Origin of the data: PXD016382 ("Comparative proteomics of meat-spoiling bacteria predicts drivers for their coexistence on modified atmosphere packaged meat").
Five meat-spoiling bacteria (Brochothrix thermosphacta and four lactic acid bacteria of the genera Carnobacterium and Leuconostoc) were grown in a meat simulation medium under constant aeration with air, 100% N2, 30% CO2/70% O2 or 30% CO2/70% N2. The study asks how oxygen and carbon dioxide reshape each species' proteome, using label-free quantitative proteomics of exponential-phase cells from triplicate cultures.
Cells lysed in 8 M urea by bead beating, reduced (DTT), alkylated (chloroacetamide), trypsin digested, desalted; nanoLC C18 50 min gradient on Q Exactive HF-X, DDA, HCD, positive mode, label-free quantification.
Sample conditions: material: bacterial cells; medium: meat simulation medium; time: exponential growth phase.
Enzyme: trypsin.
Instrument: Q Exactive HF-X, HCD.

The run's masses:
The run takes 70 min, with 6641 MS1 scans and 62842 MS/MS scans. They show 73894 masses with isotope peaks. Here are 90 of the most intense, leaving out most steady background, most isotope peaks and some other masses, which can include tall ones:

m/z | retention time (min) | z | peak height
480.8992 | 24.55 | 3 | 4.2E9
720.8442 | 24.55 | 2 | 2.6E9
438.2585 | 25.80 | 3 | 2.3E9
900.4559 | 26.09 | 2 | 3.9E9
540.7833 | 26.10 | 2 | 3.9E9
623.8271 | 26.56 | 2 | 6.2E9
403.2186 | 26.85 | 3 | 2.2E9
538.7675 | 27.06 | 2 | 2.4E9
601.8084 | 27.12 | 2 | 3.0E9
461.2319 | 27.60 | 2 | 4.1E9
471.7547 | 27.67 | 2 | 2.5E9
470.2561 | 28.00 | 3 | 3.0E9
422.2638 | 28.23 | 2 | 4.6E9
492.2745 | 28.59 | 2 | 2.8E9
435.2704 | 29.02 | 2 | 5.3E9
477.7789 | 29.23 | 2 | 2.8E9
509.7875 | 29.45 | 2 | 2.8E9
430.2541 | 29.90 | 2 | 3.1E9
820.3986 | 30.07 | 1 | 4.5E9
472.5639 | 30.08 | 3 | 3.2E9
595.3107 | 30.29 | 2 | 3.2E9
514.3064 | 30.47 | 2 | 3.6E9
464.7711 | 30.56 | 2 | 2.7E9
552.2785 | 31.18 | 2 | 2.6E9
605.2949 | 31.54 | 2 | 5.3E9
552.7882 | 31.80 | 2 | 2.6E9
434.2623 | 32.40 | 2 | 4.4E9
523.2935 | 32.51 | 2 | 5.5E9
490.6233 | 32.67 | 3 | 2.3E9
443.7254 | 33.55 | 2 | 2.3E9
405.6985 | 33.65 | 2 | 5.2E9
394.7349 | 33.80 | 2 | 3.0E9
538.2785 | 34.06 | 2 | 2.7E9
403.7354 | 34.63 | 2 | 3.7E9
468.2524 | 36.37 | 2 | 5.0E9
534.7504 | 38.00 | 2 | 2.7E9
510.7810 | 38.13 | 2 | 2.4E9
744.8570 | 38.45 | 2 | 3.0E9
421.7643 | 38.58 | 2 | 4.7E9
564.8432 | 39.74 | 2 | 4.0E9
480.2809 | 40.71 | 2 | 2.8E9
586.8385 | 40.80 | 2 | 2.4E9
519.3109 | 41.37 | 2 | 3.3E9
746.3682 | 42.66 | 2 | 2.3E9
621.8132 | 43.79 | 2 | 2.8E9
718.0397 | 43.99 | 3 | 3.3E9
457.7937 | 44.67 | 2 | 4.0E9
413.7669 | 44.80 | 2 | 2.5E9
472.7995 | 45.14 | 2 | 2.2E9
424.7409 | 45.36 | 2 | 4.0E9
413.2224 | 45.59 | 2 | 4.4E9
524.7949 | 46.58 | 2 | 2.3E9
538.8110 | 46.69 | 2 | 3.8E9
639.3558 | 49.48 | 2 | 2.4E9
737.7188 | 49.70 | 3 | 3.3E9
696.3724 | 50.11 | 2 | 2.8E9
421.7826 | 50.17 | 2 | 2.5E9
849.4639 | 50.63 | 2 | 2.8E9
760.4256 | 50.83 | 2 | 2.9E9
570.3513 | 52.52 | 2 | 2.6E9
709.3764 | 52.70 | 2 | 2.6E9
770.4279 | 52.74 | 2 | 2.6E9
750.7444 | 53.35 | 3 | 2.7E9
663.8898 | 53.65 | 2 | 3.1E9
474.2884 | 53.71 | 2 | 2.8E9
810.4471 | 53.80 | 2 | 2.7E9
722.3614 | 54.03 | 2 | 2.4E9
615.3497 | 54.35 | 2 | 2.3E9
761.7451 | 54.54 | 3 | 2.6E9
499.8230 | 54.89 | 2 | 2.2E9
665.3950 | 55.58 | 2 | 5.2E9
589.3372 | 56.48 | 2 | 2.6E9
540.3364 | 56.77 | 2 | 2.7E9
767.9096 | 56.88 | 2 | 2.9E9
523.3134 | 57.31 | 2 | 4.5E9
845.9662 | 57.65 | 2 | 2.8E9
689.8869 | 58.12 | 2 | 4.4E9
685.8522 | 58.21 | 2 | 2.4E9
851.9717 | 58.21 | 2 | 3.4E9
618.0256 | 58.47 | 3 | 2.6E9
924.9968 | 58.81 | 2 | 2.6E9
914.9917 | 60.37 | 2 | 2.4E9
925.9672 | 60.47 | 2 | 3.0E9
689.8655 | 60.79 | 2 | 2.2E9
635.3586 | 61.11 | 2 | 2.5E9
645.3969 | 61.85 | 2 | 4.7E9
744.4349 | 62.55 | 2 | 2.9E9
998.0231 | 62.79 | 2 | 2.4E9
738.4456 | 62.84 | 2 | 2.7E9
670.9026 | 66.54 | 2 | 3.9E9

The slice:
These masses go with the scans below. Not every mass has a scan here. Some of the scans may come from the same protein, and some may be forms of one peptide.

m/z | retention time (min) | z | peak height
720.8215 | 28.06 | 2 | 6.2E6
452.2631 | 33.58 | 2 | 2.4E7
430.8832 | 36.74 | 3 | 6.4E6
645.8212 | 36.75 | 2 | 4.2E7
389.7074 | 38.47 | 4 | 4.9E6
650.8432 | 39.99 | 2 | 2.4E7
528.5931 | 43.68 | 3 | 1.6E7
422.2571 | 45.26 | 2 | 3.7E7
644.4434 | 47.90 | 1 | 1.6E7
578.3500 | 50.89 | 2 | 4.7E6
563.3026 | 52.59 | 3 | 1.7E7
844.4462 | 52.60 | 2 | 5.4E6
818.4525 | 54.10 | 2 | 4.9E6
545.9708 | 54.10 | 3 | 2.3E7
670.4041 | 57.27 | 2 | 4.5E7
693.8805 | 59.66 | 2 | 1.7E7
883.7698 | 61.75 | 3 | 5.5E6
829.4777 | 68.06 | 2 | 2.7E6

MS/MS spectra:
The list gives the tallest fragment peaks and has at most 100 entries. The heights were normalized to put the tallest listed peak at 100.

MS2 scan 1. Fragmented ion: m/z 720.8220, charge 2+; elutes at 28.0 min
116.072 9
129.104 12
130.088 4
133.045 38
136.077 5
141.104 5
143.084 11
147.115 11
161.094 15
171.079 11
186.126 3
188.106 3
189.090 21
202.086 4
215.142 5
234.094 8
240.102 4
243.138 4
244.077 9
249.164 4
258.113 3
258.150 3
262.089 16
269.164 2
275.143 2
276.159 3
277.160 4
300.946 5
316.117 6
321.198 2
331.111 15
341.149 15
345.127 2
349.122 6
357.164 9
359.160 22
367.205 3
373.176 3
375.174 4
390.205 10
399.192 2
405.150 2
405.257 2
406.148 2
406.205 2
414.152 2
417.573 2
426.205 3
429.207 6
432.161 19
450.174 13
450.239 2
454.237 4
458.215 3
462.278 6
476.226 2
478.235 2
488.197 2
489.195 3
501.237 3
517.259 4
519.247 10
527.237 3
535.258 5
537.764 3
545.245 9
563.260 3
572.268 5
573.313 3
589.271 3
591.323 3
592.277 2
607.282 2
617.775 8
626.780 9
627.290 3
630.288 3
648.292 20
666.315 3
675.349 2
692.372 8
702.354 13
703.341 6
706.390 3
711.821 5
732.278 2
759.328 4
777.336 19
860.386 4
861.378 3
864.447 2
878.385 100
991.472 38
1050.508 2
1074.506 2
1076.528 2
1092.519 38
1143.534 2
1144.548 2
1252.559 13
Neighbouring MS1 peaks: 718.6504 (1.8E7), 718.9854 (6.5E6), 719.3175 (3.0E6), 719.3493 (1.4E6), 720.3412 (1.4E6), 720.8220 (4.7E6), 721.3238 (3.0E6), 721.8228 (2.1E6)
ID: STC(cam)TITEEENEK
Assignment confidence: 99%
Also possible: none
Interpreted peaks: 147.115 [y1], 276.159 [y2], 390.205 [y3], 519.247 [y4], 648.292 [y5], 777.336 [y6], 878.385 [y7], 991.472 [y8], 1092.519 [y9], 1252.559 [y10], 626.780 [y10^2+], 189.090 [b2], 349.122 [b3], 450.174 [b4], 563.260 [b5], 129.104 [y1-18], 130.088 [y1-17], 258.150 [y2-18], 373.176 [y3-17], 501.237 [y4-18], 759.328 [y6-18], 1074.506 [y9-18], 617.775 [y10-18^2+], 171.079 [b2-18], 331.111 [b3-18], 432.161 [b4-18], 545.245 [b5-18], 161.094 [a2], 535.258 [a5], 711.821 [precursor-18^2+], 215.142 [internal TI], 234.094 [internal TC(cam)-28], 244.077 [internal TC(cam)-18], 262.089 [internal TC(cam)], 357.164 [internal C(cam)TI-18], 375.174 [internal C(cam)TI], 476.226 [internal TC(cam)TI], 133.045 [immonium C(cam)]

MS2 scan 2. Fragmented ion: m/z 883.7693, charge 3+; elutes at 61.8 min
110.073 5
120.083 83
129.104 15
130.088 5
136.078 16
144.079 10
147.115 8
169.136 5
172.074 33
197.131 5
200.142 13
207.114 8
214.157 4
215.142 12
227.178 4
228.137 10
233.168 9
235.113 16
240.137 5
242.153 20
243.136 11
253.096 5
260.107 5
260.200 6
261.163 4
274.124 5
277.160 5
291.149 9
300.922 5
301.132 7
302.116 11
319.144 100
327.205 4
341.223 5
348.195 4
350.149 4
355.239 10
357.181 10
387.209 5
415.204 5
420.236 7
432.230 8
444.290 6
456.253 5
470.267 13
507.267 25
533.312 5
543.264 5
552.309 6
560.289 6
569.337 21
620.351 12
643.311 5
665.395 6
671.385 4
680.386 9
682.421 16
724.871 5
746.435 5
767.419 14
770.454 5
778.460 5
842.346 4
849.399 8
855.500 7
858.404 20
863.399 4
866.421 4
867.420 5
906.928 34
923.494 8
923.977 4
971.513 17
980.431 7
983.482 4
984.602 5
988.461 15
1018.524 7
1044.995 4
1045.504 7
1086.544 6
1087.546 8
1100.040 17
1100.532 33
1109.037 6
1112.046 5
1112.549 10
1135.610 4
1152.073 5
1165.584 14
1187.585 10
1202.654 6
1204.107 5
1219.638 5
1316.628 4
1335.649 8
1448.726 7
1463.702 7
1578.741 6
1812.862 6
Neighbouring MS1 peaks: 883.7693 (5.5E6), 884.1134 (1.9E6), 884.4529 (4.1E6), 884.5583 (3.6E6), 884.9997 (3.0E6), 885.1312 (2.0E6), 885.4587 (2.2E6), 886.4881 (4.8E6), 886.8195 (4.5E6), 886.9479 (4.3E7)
ID: NGFIQIYPHDFETDGFFISC(cam)LK as its M+1 isotope
Assignment confidence: 99%
Also possible: none
Interpreted peaks: 147.115 [y1], 260.200 [y2], 420.236 [y3], 507.267 [y4], 620.351 [y5], 767.419 [y6], 971.513 [y8], 1086.544 [y9], 1187.585 [y10], 1316.628 [y11], 1463.702 [y12], 1578.741 [y13], 858.404 [y14^2+], 1812.862 [y15], 906.928 [y15^2+], 988.461 [y16^2+], 1044.995 [y17^2+], 1109.037 [y18^2+], 1165.584 [y19^2+], 172.074 [b2], 319.144 [b3], 432.230 [b4], 560.289 [b5], 129.104 [y1-18], 130.088 [y1-17], 849.399 [y14-18^2+], 1100.040 [y18-18^2+], 1100.532 [y18-17^2+], 301.132 [b3-18], 302.116 [b3-17], 415.204 [b4-17], 543.264 [b5-17], 144.079 [a2], 291.149 [a3], 214.157 [internal IQ-28], 233.168 [internal FI-28], 242.153 [internal IQ], 253.096 [internal HD], 261.163 [internal FI], 274.124 [internal C(cam)L], 277.160 [internal IY], 348.195 [internal FIS], 350.149 [internal PHD], 355.239 [internal IQI], 110.073 [immonium H], 120.083 [immonium F], 136.078 [immonium Y], 1045.504 [y17^2+ isotope], 1087.546 [y9 isotope]

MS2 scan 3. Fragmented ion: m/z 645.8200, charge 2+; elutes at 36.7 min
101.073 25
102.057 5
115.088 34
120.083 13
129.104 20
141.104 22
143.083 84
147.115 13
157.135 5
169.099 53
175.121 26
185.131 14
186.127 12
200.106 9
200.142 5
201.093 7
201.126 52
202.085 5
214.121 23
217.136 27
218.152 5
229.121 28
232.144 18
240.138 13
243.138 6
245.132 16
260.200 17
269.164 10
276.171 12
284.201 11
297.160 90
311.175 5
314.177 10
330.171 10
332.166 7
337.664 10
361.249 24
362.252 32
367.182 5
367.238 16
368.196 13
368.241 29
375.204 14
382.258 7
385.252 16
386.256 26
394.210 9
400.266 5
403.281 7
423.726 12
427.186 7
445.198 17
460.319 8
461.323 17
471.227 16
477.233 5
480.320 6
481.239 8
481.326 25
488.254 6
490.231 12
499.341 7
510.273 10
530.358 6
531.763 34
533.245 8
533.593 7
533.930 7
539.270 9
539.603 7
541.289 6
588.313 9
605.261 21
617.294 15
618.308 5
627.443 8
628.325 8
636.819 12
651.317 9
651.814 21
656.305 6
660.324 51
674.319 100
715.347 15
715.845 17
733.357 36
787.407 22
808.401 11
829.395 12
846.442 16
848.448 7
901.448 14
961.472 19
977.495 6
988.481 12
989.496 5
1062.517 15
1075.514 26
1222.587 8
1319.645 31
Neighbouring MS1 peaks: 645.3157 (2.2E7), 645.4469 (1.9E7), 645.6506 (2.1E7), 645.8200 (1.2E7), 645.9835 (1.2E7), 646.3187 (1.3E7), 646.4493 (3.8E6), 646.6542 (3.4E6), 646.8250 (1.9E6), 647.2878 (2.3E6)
ID: DLTDIKDDAER
Assignment confidence: 99%
Also possible: none
Interpreted peaks: 175.121 [y1], 375.204 [y3], 490.231 [y4], 605.261 [y5], 733.357 [y6], 367.182 [y6^2+], 846.442 [y7], 423.726 [y7^2+], 961.472 [y8], 481.239 [y8^2+], 1062.517 [y9], 531.763 [y9^2+], 229.121 [b2], 330.171 [b3], 445.198 [b4], 715.347 [y6-18], 427.186 [b4-18], 201.126 [a2], 636.819 [precursor-18^2+], 102.057 [immonium E]

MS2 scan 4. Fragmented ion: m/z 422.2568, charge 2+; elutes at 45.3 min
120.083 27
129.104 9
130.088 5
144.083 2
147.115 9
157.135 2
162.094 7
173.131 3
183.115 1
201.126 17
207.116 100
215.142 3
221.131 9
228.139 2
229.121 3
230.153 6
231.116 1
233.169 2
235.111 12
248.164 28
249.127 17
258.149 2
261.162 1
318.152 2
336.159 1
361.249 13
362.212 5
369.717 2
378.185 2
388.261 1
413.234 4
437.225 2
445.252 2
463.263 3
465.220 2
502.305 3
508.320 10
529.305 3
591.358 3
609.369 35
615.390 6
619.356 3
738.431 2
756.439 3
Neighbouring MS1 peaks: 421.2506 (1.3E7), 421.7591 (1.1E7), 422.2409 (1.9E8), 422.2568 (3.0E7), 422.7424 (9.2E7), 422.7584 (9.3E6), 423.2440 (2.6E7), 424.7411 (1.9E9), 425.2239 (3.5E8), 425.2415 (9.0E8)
ID: DLLNLQK
Assignment confidence: 75%
Also possible: anything else, probability 25%
Interpreted peaks: 147.115 [y1], 388.261 [y3], 502.305 [y4], 615.390 [y5], 229.121 [b2], 129.104 [y1-18], 130.088 [y1-17], 258.149 [y2-17], 201.126 [a2]
Probably mixed in: SFTFITK/2 at m/z 422.24, with 235.111 [b2], 248.164 [y2], 336.159 [b3], 361.249 [y3], 508.320 [y4], 609.369 [y5], 756.439 [y6]

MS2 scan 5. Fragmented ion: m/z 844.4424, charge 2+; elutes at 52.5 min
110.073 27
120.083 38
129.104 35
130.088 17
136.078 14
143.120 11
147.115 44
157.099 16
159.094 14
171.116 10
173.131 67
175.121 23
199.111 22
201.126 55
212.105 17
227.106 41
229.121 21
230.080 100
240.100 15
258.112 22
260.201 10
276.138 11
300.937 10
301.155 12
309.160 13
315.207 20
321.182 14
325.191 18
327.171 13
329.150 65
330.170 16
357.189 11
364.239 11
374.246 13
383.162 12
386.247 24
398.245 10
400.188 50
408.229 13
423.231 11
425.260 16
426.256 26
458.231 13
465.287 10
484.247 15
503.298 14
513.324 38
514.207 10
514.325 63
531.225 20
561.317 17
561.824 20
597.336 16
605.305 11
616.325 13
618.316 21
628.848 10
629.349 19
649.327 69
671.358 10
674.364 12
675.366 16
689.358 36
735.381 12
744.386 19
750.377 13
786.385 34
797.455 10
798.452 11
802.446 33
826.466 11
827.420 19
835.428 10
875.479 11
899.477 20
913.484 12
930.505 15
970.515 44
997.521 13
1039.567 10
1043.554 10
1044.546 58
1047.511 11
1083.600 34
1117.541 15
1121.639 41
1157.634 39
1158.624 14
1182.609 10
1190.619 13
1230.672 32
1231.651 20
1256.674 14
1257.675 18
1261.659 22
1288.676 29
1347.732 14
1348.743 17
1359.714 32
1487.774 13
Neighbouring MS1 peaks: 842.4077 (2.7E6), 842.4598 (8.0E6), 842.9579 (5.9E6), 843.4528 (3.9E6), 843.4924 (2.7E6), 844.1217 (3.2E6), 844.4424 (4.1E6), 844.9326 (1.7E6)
ID: TVEQFLALHPEFEK
Assignment confidence: 90%
Also possible: none
Interpreted peaks: 147.115 [y1], 423.231 [y3], 649.327 [y5], 786.385 [y6], 899.477 [y7], 970.515 [y8], 1083.600 [y9], 1230.672 [y10], 1487.774 [y12], 744.386 [y12^2+], 201.126 [b2], 330.170 [b3], 458.231 [b4], 605.305 [b5], 1039.567 [b9], 129.104 [y1-18], 130.088 [y1-17], 671.358 [y11-17^2+], 735.381 [y12-18^2+], 173.131 [a2], 110.073 [immonium H], 120.083 [immonium F]

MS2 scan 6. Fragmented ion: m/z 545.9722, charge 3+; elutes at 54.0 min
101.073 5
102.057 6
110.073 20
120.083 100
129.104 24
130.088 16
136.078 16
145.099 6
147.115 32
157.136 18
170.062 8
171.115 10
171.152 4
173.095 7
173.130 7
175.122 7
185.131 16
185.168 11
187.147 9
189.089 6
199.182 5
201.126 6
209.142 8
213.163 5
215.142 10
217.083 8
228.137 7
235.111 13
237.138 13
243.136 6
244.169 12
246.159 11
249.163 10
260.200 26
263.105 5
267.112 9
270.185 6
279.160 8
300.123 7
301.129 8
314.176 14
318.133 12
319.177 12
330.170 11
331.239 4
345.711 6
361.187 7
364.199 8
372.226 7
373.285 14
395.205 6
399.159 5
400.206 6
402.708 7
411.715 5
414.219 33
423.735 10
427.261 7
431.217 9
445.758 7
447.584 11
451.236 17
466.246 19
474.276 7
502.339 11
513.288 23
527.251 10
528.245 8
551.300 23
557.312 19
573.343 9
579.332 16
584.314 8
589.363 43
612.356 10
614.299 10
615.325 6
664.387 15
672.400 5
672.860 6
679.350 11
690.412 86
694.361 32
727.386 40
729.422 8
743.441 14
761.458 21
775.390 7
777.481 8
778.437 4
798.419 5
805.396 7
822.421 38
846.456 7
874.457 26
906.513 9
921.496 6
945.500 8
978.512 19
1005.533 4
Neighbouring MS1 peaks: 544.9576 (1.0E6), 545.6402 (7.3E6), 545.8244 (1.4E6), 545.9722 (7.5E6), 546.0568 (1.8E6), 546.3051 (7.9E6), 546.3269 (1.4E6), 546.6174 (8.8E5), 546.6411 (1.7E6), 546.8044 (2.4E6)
ID: LYHVVDFATSEILK as its M+1 isotope
Assignment confidence: 90%
Also possible: none
Interpreted peaks: 147.115 [y1], 260.200 [y2], 373.285 [y3], 187.147 [y3^2+], 589.363 [y5], 690.412 [y6], 345.711 [y6^2+], 414.219 [b3], 513.288 [b4], 612.356 [b5], 727.386 [b6], 364.199 [b6^2+], 874.457 [b7], 945.500 [b8], 129.104 [y1-18], 130.088 [y1-17], 672.400 [y6-18], 743.441 [y7-18], 372.226 [y7-18^2+], 445.758 [y8-18^2+], 1005.533 [y9-18], 679.350 [b12-18^2+], 249.163 [a2], 145.099 [internal AT-28], 173.095 [internal AT], 189.089 [internal TS], 209.142 [internal HV-28], 215.142 [internal EI-28], 217.083 [internal SE], 235.111 [internal DF-28], 237.138 [internal HV], 243.136 [internal EI], 263.105 [internal DF], 300.123 [internal TSE-18], 314.176 [internal VVD], 318.133 [internal TSE], 330.170 [internal SEI], 400.206 [internal YHV], 431.217 [internal TSEI], 451.236 [internal HVVD], 102.057 [immonium E], 110.073 [immonium H], 120.083 [immonium F], 136.078 [immonium Y]

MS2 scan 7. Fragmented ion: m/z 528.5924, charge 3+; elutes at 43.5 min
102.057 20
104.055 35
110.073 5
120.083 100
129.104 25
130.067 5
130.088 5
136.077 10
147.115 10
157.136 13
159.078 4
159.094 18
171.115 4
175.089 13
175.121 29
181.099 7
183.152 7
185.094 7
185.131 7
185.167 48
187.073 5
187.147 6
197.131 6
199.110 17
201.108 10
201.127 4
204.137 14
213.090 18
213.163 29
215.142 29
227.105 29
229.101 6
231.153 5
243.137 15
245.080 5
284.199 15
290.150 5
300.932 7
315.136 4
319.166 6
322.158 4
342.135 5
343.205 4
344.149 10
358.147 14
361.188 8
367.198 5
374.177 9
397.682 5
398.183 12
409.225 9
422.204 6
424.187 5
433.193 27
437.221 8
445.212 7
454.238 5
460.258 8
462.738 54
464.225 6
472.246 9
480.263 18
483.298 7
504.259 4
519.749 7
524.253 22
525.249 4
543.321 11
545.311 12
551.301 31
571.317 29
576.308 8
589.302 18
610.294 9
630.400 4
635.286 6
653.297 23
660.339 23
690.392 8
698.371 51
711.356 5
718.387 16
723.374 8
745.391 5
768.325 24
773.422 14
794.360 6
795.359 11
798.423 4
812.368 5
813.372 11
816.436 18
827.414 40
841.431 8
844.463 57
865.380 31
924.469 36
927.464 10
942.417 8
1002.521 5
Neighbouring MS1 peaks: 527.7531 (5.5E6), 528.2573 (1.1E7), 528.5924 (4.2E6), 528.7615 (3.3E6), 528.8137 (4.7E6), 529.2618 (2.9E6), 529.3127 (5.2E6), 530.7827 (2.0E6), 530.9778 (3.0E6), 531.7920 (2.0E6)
ID: KVDEVFPDESFDR as its M+1 isotope
Assignment confidence: 99%
Also possible: none
Interpreted peaks: 175.121 [y1], 290.150 [y2], 437.221 [y3], 524.253 [y4], 653.297 [y5], 768.325 [y6], 865.380 [y7], 433.193 [y7^2+], 343.205 [b3], 472.246 [b4], 571.317 [b5], 718.387 [b6], 635.286 [y5-18], 424.187 [y7-18^2+], 454.238 [b4-18], 543.321 [a5], 690.392 [a6], 342.135 [internal PDE], 344.149 [internal VDE], 102.057 [immonium E], 120.083 [immonium F]

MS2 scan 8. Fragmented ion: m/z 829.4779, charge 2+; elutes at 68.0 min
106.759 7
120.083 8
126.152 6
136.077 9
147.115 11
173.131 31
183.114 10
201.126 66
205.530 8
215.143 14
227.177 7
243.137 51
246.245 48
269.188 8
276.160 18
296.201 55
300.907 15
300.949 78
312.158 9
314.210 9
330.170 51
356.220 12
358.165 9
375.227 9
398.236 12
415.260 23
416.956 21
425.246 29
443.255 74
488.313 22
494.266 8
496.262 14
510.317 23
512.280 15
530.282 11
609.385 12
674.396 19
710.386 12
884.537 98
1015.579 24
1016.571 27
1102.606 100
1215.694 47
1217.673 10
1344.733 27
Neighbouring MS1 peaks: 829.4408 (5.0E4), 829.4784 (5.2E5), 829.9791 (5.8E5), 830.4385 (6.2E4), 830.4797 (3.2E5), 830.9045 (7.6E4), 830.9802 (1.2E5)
ID: LSLEISMPLWLVEK
Assignment confidence: 99%
Also possible: none
Interpreted peaks: 147.115 [y1], 276.160 [y2], 375.227 [y3], 488.313 [y4], 674.396 [y5], 884.537 [y7], 1015.579 [y8], 1102.606 [y9], 1215.694 [y10], 1344.733 [y11], 201.126 [b2], 314.210 [b3], 443.255 [b4], 183.114 [b2-18], 296.201 [b3-18], 425.246 [b4-18], 173.131 [a2], 415.260 [a4], 215.143 [internal LE-28], 243.137 [internal LE], 312.158 [internal SLE-18], 330.170 [internal SLE], 356.220 [internal LEI], 510.317 [internal PLWL], 609.385 [internal PLWLV]

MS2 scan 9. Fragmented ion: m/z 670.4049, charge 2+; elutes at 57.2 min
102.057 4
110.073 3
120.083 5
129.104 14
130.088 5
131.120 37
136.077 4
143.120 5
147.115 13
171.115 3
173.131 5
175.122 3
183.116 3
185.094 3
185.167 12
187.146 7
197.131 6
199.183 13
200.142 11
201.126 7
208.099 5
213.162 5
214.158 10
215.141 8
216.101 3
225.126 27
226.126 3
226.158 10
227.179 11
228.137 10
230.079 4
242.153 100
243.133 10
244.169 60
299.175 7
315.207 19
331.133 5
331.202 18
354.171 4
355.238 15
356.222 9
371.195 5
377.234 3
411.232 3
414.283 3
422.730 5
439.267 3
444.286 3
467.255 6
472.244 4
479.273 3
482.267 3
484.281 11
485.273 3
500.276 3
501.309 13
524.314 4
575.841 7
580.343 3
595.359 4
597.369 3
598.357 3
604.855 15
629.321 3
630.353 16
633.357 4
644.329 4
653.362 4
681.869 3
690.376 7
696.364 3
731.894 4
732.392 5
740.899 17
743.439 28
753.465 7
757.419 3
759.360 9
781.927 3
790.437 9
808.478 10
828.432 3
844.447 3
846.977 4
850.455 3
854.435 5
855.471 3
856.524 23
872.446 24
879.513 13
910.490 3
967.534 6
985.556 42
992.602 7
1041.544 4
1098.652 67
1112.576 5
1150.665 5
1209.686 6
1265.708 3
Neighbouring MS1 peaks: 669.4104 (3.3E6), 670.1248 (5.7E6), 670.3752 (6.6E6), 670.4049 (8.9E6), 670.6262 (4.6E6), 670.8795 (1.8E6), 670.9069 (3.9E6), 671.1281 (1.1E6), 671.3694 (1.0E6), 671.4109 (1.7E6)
ID: IQLEILESVAPK
Assignment confidence: 99%
Also possible: none
Interpreted peaks: 147.115 [y1], 244.169 [y2], 315.207 [y3], 501.309 [y5], 630.353 [y6], 743.439 [y7], 856.524 [y8], 1098.652 [y10], 242.153 [b2], 355.238 [b3], 484.281 [b4], 597.369 [b5], 129.104 [y1-18], 130.088 [y1-17], 226.158 [y2-18], 1209.686 [y11-17], 604.855 [y11-18^2+], 225.126 [b2-17], 467.255 [b4-17], 580.343 [b5-17], 214.158 [a2], 143.120 [internal VA-28], 171.115 [internal VA], 199.183 [internal IL-28], 227.179 [internal IL], 356.222 [internal LEI], 371.195 [internal QLE], 102.057 [immonium E]

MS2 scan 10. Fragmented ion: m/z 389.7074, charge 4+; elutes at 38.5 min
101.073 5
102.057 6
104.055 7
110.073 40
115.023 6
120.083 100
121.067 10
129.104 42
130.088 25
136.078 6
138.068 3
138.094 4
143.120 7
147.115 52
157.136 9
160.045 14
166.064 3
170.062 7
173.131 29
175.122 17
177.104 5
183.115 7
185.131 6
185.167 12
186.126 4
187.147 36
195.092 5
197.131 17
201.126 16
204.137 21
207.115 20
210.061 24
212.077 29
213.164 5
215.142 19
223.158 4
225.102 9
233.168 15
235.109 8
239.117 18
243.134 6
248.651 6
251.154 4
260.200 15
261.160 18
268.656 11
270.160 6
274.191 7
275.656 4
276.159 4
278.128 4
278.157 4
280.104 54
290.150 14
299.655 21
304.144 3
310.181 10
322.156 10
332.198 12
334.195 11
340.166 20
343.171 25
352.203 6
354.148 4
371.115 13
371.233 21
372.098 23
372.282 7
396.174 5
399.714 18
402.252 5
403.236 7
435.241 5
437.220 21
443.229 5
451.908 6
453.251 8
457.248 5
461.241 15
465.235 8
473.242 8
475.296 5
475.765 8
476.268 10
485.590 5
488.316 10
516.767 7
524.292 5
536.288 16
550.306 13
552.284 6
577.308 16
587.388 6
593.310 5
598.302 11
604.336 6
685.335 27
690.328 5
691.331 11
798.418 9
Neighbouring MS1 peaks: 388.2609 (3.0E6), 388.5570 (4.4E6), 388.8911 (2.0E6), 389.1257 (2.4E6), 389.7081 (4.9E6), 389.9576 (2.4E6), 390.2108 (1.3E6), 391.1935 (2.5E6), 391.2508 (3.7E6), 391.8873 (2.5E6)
ID: TTHIASFLSHEAGGK
Assignment confidence: 99%
Also possible: none
Interpreted peaks: 147.115 [y1], 204.137 [y2], 261.160 [y3], 332.198 [y4], 461.241 [y5], 598.302 [y6], 299.655 [y6^2+], 685.335 [y7], 343.171 [y7^2+], 798.418 [y8], 399.714 [y8^2+], 516.767 [y10^2+], 552.284 [y11^2+], 451.908 [y13^3+], 485.590 [y14^3+], 340.166 [b3], 453.251 [b4], 524.292 [b5], 129.104 [y1-18], 130.088 [y1-17], 186.126 [y2-18], 443.229 [y5-18], 322.156 [b3-18], 435.241 [b4-18], 593.310 [b6-18], 334.195 [internal THI-18], 352.203 [internal THI], 354.148 [internal SHE], 102.057 [immonium E], 110.073 [immonium H], 120.083 [immonium F]

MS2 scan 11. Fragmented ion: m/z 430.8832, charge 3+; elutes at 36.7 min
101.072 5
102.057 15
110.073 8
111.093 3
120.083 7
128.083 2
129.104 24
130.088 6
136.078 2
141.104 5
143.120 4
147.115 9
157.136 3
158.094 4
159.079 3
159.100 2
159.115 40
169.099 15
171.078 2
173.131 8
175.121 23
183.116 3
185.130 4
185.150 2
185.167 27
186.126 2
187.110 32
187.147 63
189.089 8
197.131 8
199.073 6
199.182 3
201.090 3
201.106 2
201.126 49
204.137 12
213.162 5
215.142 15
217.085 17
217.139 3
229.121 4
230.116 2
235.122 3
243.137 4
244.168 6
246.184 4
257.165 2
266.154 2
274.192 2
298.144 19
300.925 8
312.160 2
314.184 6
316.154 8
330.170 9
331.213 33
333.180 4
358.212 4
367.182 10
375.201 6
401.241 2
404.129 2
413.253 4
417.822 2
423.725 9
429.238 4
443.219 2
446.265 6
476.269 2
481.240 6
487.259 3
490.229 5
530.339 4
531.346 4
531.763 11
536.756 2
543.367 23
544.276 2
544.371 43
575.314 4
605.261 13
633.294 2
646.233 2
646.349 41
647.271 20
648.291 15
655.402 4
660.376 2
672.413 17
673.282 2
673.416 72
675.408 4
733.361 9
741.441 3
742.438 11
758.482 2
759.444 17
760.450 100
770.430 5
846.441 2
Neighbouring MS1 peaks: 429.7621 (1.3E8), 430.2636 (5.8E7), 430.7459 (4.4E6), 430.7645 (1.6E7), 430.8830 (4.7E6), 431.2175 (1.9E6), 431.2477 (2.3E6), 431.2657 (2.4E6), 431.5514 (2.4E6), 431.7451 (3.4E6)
Same neutral mass as scan 3, in a different charge state and at about the same time. The peaks in common include that scan's y4, y5, y6, y6^2+, y7, y7^2+, y8^2+ and y9^2+.
ID: DLTDIKDDAER
Assignment confidence: 99%
Also possible: none
Interpreted peaks: 175.121 [y1], 375.201 [y3], 490.229 [y4], 605.261 [y5], 733.361 [y6], 367.182 [y6^2+], 846.441 [y7], 423.725 [y7^2+], 481.240 [y8^2+], 531.763 [y9^2+], 229.121 [b2], 330.170 [b3], 158.094 [y1-17], 312.160 [b3-18], 201.126 [a2], 102.057 [immonium E]

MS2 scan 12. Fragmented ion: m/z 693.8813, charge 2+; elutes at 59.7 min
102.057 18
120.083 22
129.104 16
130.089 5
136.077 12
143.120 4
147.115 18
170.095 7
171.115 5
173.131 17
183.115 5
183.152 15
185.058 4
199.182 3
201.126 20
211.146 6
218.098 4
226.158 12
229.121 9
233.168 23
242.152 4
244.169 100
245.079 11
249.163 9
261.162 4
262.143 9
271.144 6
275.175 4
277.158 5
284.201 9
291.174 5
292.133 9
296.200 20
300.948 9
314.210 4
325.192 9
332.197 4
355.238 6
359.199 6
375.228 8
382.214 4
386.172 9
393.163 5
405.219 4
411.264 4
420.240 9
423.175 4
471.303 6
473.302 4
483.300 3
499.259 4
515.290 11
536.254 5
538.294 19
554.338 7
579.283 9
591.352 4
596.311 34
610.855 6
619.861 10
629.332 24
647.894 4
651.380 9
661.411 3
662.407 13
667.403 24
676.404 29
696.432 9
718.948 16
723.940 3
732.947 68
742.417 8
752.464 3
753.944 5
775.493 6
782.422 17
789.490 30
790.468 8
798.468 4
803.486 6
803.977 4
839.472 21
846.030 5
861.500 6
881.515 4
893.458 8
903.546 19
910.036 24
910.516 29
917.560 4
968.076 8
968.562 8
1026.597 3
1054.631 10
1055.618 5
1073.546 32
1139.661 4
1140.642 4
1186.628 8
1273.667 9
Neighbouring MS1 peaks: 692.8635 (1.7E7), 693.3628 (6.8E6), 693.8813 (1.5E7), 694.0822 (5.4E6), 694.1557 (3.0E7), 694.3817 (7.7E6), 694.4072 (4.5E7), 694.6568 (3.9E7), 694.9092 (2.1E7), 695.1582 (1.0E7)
ID: LSIYQMIYLDK
Assignment confidence: 99%
Also possible: none
Interpreted peaks: 147.115 [y1], 262.143 [y2], 375.228 [y3], 538.294 [y4], 651.380 [y5], 782.422 [y6], 1073.546 [y8], 1186.628 [y9], 1273.667 [y10], 201.126 [b2], 314.210 [b3], 129.104 [y1-18], 130.089 [y1-17], 893.458 [y7-17], 183.115 [b2-18], 296.200 [b3-18], 173.131 [a2], 136.077 [immonium Y]
Probably mixed in: LGIAQAIIHHPSLLILDEPLNGVDPK/4 at m/z 694.16, with 171.115 [b2], 244.169 [y2], 284.201 [b3], 355.238 [b4], 359.199 [y3], 483.300 [b5], 515.290 [y5], 554.338 [b6], 629.332 [y6], 742.417 [y7], 839.472 [y8], 1054.631 [b10]

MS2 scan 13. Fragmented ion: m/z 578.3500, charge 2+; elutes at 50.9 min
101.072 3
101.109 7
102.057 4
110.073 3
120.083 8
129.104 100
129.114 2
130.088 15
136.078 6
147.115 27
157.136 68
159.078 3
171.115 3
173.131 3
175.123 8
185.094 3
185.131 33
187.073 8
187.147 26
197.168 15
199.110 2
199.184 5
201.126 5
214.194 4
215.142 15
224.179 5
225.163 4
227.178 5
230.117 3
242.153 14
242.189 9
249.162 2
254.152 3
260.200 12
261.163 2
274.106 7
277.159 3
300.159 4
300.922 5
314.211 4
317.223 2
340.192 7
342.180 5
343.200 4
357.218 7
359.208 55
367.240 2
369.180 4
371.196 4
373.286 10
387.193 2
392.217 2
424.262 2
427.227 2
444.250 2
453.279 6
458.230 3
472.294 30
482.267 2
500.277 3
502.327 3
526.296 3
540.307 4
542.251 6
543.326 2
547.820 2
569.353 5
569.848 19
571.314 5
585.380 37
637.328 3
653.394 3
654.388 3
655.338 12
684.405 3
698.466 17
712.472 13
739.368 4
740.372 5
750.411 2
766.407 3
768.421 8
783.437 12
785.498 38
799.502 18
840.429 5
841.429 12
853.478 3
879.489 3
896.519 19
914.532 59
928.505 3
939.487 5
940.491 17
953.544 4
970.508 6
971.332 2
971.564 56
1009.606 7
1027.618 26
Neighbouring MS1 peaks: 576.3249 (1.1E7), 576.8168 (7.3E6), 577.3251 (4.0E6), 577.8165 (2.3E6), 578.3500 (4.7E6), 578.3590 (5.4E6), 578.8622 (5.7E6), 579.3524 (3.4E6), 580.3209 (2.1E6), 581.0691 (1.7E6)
ID: ALGESLLIPSR
Assignment confidence: 99%
Also possible: none
Interpreted peaks: 175.123 [y1], 359.208 [y3], 472.294 [y4], 585.380 [y5], 698.466 [y6], 785.498 [y7], 971.564 [y9], 185.131 [b2], 242.153 [b3], 371.196 [b4], 458.230 [b5], 571.314 [b6], 684.405 [b7], 342.180 [y3-17], 953.544 [y9-18], 157.136 [a2], 343.200 [a4], 159.078 [internal GE-28], 171.115 [internal LG], 173.131 [internal SL-28], 185.094 [internal PS], 187.073 [internal GE], 199.184 [internal LL-28], 201.126 [internal SL], 227.178 [internal LL], 274.106 [internal GES], 300.159 [internal LGE], 314.211 [internal SLL], 387.193 [internal LGES], 102.057 [immonium E], 129.114 [immonium R]

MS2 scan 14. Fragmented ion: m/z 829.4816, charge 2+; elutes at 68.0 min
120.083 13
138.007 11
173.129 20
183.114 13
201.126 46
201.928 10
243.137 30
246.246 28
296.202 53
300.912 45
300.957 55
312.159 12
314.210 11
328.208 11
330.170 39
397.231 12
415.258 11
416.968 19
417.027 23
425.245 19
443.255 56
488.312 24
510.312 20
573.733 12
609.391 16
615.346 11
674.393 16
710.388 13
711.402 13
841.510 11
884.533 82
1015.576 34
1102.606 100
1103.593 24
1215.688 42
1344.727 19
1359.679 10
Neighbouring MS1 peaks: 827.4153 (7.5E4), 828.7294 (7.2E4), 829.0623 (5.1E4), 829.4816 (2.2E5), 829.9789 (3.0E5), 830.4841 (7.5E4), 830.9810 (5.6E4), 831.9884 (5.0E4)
Same precursor as scan 8 and at about the same time. Shared peaks include scan 8's b4, y4, y5, y7, y8, y9, y10 and y11.
ID: LSLEISMPLWLVEK
Assignment confidence: 90%
Also possible: none
Interpreted peaks: 488.312 [y4], 674.393 [y5], 884.533 [y7], 1015.576 [y8], 1102.606 [y9], 1215.688 [y10], 1344.727 [y11], 201.126 [b2], 314.210 [b3], 443.255 [b4], 183.114 [b2-18], 296.202 [b3-18], 425.245 [b4-18], 173.129 [a2], 415.258 [a4], 243.137 [internal LE], 312.159 [internal SLE-18], 330.170 [internal SLE], 510.312 [internal PLWL]

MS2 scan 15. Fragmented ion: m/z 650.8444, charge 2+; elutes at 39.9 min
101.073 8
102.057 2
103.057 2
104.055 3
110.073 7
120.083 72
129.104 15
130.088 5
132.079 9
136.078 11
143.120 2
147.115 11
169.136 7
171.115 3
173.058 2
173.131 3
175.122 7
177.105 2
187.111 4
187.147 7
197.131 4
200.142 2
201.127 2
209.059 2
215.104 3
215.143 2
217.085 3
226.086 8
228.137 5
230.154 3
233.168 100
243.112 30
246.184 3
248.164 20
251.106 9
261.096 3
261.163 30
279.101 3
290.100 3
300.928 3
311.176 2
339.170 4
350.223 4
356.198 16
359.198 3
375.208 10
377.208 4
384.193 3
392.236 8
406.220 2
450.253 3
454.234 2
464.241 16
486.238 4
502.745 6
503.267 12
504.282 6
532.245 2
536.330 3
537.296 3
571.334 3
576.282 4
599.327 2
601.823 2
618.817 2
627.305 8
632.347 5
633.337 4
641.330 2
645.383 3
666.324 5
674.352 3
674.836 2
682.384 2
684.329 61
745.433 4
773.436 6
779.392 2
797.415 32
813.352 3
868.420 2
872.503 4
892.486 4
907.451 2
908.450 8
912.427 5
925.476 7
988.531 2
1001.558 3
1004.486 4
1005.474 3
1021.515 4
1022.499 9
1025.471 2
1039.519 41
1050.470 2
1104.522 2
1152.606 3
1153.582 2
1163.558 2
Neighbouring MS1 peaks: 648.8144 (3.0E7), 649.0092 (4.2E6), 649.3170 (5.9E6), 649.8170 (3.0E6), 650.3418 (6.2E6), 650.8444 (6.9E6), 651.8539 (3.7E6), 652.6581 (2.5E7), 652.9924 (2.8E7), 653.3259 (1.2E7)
ID: FINQIGYSETK as its M+1 isotope
Assignment confidence: 99%
Also possible: none
Interpreted peaks: 147.115 [y1], 248.164 [y2], 377.208 [y3], 464.241 [y4], 627.305 [y5], 684.329 [y6], 797.415 [y7], 925.476 [y8], 1039.519 [y9], 1152.606 [y10], 261.163 [b2], 375.208 [b3], 503.267 [b4], 129.104 [y1-18], 130.088 [y1-17], 230.154 [y2-18], 359.198 [y3-18], 666.324 [y6-18], 908.450 [y8-17], 454.234 [y8-18^2+], 1021.515 [y9-18], 1022.499 [y9-17], 486.238 [b4-17], 599.327 [b5-17], 233.168 [a2], 641.330 [precursor-18^2+], 143.120 [internal IG-28], 171.115 [internal IG], 200.142 [internal IN-28], 217.085 [internal SE], 228.137 [internal IN], 243.112 [internal NQ], 251.106 [internal YS], 356.198 [internal INQ], 101.073 [immonium Q], 102.057 [immonium E], 120.083 [immonium F], 136.078 [immonium Y]

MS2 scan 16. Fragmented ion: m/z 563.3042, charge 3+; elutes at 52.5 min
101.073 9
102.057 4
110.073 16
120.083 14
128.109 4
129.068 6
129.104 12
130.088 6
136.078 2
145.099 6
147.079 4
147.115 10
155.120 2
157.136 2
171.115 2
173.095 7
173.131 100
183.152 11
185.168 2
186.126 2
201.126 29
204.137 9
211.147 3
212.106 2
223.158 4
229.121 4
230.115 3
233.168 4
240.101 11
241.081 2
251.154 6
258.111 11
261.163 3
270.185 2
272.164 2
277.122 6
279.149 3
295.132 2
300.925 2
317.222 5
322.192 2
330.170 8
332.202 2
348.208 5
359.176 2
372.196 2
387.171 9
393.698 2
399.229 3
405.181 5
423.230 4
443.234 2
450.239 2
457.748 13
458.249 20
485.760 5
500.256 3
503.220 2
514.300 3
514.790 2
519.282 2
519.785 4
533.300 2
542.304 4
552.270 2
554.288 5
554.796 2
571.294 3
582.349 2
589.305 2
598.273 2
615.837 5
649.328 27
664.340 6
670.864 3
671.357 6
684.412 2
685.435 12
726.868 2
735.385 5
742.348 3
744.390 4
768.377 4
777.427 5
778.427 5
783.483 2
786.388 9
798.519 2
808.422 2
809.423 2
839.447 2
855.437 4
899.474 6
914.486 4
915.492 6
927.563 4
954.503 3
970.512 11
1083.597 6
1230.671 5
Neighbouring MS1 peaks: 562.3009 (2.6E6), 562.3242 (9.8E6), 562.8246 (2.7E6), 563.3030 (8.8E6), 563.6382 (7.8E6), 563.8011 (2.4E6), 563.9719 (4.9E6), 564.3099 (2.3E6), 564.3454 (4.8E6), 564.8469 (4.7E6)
The same neutral mass as scan 5, in a different charge state and at about the same time. Recurring here: that scan's y3, y5, y6, y7, y8, y9, y10 and y12^2+.
ID: TVEQFLALHPEFEK
Assignment confidence: 99%
Also possible: none
Interpreted peaks: 147.115 [y1], 423.230 [y3], 552.270 [y4], 649.328 [y5], 786.388 [y6], 393.698 [y6^2+], 899.474 [y7], 450.239 [y7^2+], 970.512 [y8], 485.760 [y8^2+], 1083.597 [y9], 542.304 [y9^2+], 1230.671 [y10], 615.837 [y10^2+], 744.390 [y12^2+], 201.126 [b2], 330.170 [b3], 129.104 [y1-18], 130.088 [y1-17], 768.377 [y6-18], 533.300 [y9-18^2+], 670.864 [y11-18^2+], 671.357 [y11-17^2+], 735.385 [y12-18^2+], 173.131 [a2], 223.158 [internal LH-28], 229.121 [internal VE], 230.115 [internal EQ-28], 233.168 [internal FL-28], 240.101 [internal EQ-18], 251.154 [internal LH], 258.111 [internal EQ], 261.163 [internal FL], 277.122 [internal EF], 322.192 [internal ALH], 332.202 [internal FLA], 348.208 [internal LHP], 387.171 [internal EQF-18], 405.181 [internal EQF], 503.220 [internal PEFE], 101.073 [immonium Q], 102.057 [immonium E], 110.073 [immonium H], 120.083 [immonium F]

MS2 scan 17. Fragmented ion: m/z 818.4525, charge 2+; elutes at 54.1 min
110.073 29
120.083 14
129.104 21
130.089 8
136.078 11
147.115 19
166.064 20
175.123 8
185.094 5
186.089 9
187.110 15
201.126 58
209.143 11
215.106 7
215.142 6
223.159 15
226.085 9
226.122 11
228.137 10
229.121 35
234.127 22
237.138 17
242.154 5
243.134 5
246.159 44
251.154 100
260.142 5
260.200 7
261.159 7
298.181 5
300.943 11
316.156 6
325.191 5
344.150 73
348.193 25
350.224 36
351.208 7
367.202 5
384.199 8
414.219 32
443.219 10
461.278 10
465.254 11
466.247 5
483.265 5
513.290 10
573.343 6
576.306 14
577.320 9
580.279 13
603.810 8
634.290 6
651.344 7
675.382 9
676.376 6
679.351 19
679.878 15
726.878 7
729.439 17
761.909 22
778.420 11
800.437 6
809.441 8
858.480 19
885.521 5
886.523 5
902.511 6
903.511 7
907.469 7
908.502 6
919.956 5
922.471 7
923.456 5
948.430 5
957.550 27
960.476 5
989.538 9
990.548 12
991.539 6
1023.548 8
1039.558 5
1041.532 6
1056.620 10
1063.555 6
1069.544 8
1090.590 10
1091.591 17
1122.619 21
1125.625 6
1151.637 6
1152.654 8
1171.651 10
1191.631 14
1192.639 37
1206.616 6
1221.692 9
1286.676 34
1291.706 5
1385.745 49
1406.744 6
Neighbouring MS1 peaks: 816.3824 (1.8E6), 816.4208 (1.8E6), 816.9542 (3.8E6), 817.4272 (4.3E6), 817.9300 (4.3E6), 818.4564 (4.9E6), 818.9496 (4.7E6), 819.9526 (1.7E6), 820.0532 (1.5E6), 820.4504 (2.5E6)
ID: LHVDDVVEGVVLDAR
Assignment confidence: 99%
Also possible: none
Interpreted peaks: 175.123 [y1], 246.159 [y2], 573.343 [y5], 729.439 [y7], 858.480 [y8], 957.550 [y9], 1056.620 [y10], 1171.651 [y11], 1286.676 [y12], 1385.745 [y13], 761.909 [y14^2+], 251.154 [b2], 350.224 [b3], 465.254 [b4], 580.279 [b5], 679.351 [b6], 778.420 [b7], 907.469 [b8], 1063.555 [b10], 577.320 [y11-18^2+], 223.159 [a2], 809.441 [precursor-18^2+], 187.110 [internal VD-28], 209.143 [internal HV-28], 215.106 [internal VD], 237.138 [internal HV], 110.073 [immonium H]
Probably mixed in: DIDVTTSNLVDISNK/2 at m/z 817.43, with 147.115 [y1], 229.121 [b2], 261.159 [y2], 344.150 [b3], 348.193 [y3], 443.219 [b4], 461.278 [y4], 576.306 [y5], 902.511 [y8], 989.538 [y9], 1090.590 [y10], 1191.631 [y11]

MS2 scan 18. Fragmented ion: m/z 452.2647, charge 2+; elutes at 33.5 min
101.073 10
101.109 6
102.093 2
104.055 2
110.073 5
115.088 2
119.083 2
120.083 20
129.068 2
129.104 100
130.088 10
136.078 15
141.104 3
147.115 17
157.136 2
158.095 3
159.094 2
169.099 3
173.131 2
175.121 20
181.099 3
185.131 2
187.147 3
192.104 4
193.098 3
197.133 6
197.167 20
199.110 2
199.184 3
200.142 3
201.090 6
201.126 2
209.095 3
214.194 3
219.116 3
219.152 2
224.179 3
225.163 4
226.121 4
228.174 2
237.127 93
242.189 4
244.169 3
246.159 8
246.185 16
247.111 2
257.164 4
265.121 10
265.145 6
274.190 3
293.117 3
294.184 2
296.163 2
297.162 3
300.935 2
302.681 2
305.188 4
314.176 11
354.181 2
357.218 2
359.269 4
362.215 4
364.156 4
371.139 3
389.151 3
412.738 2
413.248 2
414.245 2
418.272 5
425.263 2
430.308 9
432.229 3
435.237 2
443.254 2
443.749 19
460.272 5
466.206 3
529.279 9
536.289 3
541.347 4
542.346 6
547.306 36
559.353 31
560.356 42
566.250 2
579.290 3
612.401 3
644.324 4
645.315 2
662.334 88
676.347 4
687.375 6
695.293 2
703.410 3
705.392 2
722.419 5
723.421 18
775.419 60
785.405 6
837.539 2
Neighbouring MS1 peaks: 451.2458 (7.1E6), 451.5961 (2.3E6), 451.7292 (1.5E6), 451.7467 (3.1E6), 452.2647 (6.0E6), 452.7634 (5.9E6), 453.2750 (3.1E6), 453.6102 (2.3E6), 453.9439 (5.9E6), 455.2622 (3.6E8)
ID: KIDSWVR
Assignment confidence: 90%
Also possible: none
Interpreted peaks: 175.121 [y1], 274.190 [y2], 460.272 [y3], 547.306 [y4], 662.334 [y5], 775.419 [y6], 242.189 [b2], 357.218 [b3], 158.095 [y1-17], 257.164 [y2-17], 644.324 [y5-18], 224.179 [b2-18], 225.163 [b2-17], 101.109 [a1], 214.194 [a2], 443.254 [precursor-18^2+], 443.749 [precursor-17^2+], 371.139 [internal DSW-18], 389.151 [internal DSW], 159.094 [immonium W]

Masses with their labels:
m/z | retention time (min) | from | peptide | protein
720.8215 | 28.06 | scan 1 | STC(cam)TITEEENEK | rsmB
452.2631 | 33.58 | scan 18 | KIDSWVR | rsmB
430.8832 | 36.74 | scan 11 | DLTDIKDDAER | rsmB
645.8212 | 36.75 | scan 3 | DLTDIKDDAER | rsmB
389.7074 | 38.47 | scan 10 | TTHIASFLSHEAGGK | rsmB
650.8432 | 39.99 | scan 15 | FINQIGYSETK as its M+1 isotope | rsmB
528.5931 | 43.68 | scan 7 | KVDEVFPDESFDR as its M+1 isotope | rsmB
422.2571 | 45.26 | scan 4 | DLLNLQK (uncertain) | rsmB, if the peptide is right
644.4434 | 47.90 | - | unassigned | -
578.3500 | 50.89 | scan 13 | ALGESLLIPSR | rsmB
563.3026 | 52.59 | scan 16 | TVEQFLALHPEFEK | rsmB
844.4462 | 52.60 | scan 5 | TVEQFLALHPEFEK | rsmB
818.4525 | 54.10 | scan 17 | LHVDDVVEGVVLDAR | rsmB
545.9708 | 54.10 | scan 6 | LYHVVDFATSEILK as its M+1 isotope | -
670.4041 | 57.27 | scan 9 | IQLEILESVAPK | rsmB
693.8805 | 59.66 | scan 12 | LSIYQMIYLDK | rsmB
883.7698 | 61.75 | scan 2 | NGFIQIYPHDFETDGFFISC(cam)LK as its M+1 isotope | rsmB
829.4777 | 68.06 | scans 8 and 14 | LSLEISMPLWLVEK | rsmB

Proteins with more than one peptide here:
- Scans 1, 2, 3, 5, 7, 8, 9, 10, 11, 12, 13, 14, 15, 16, 17 and 18: 13 peptides of 16S rRNA (cytosine(967)-C(5))-methyltransferase (rsmB, A0AAW9JV06). These scans cover residues 87-93, 98-108, 148-194, 281-295, 316-343, 377-388, 398-423 and 438-459 of its 462 residues. Scan 4 may belong here too.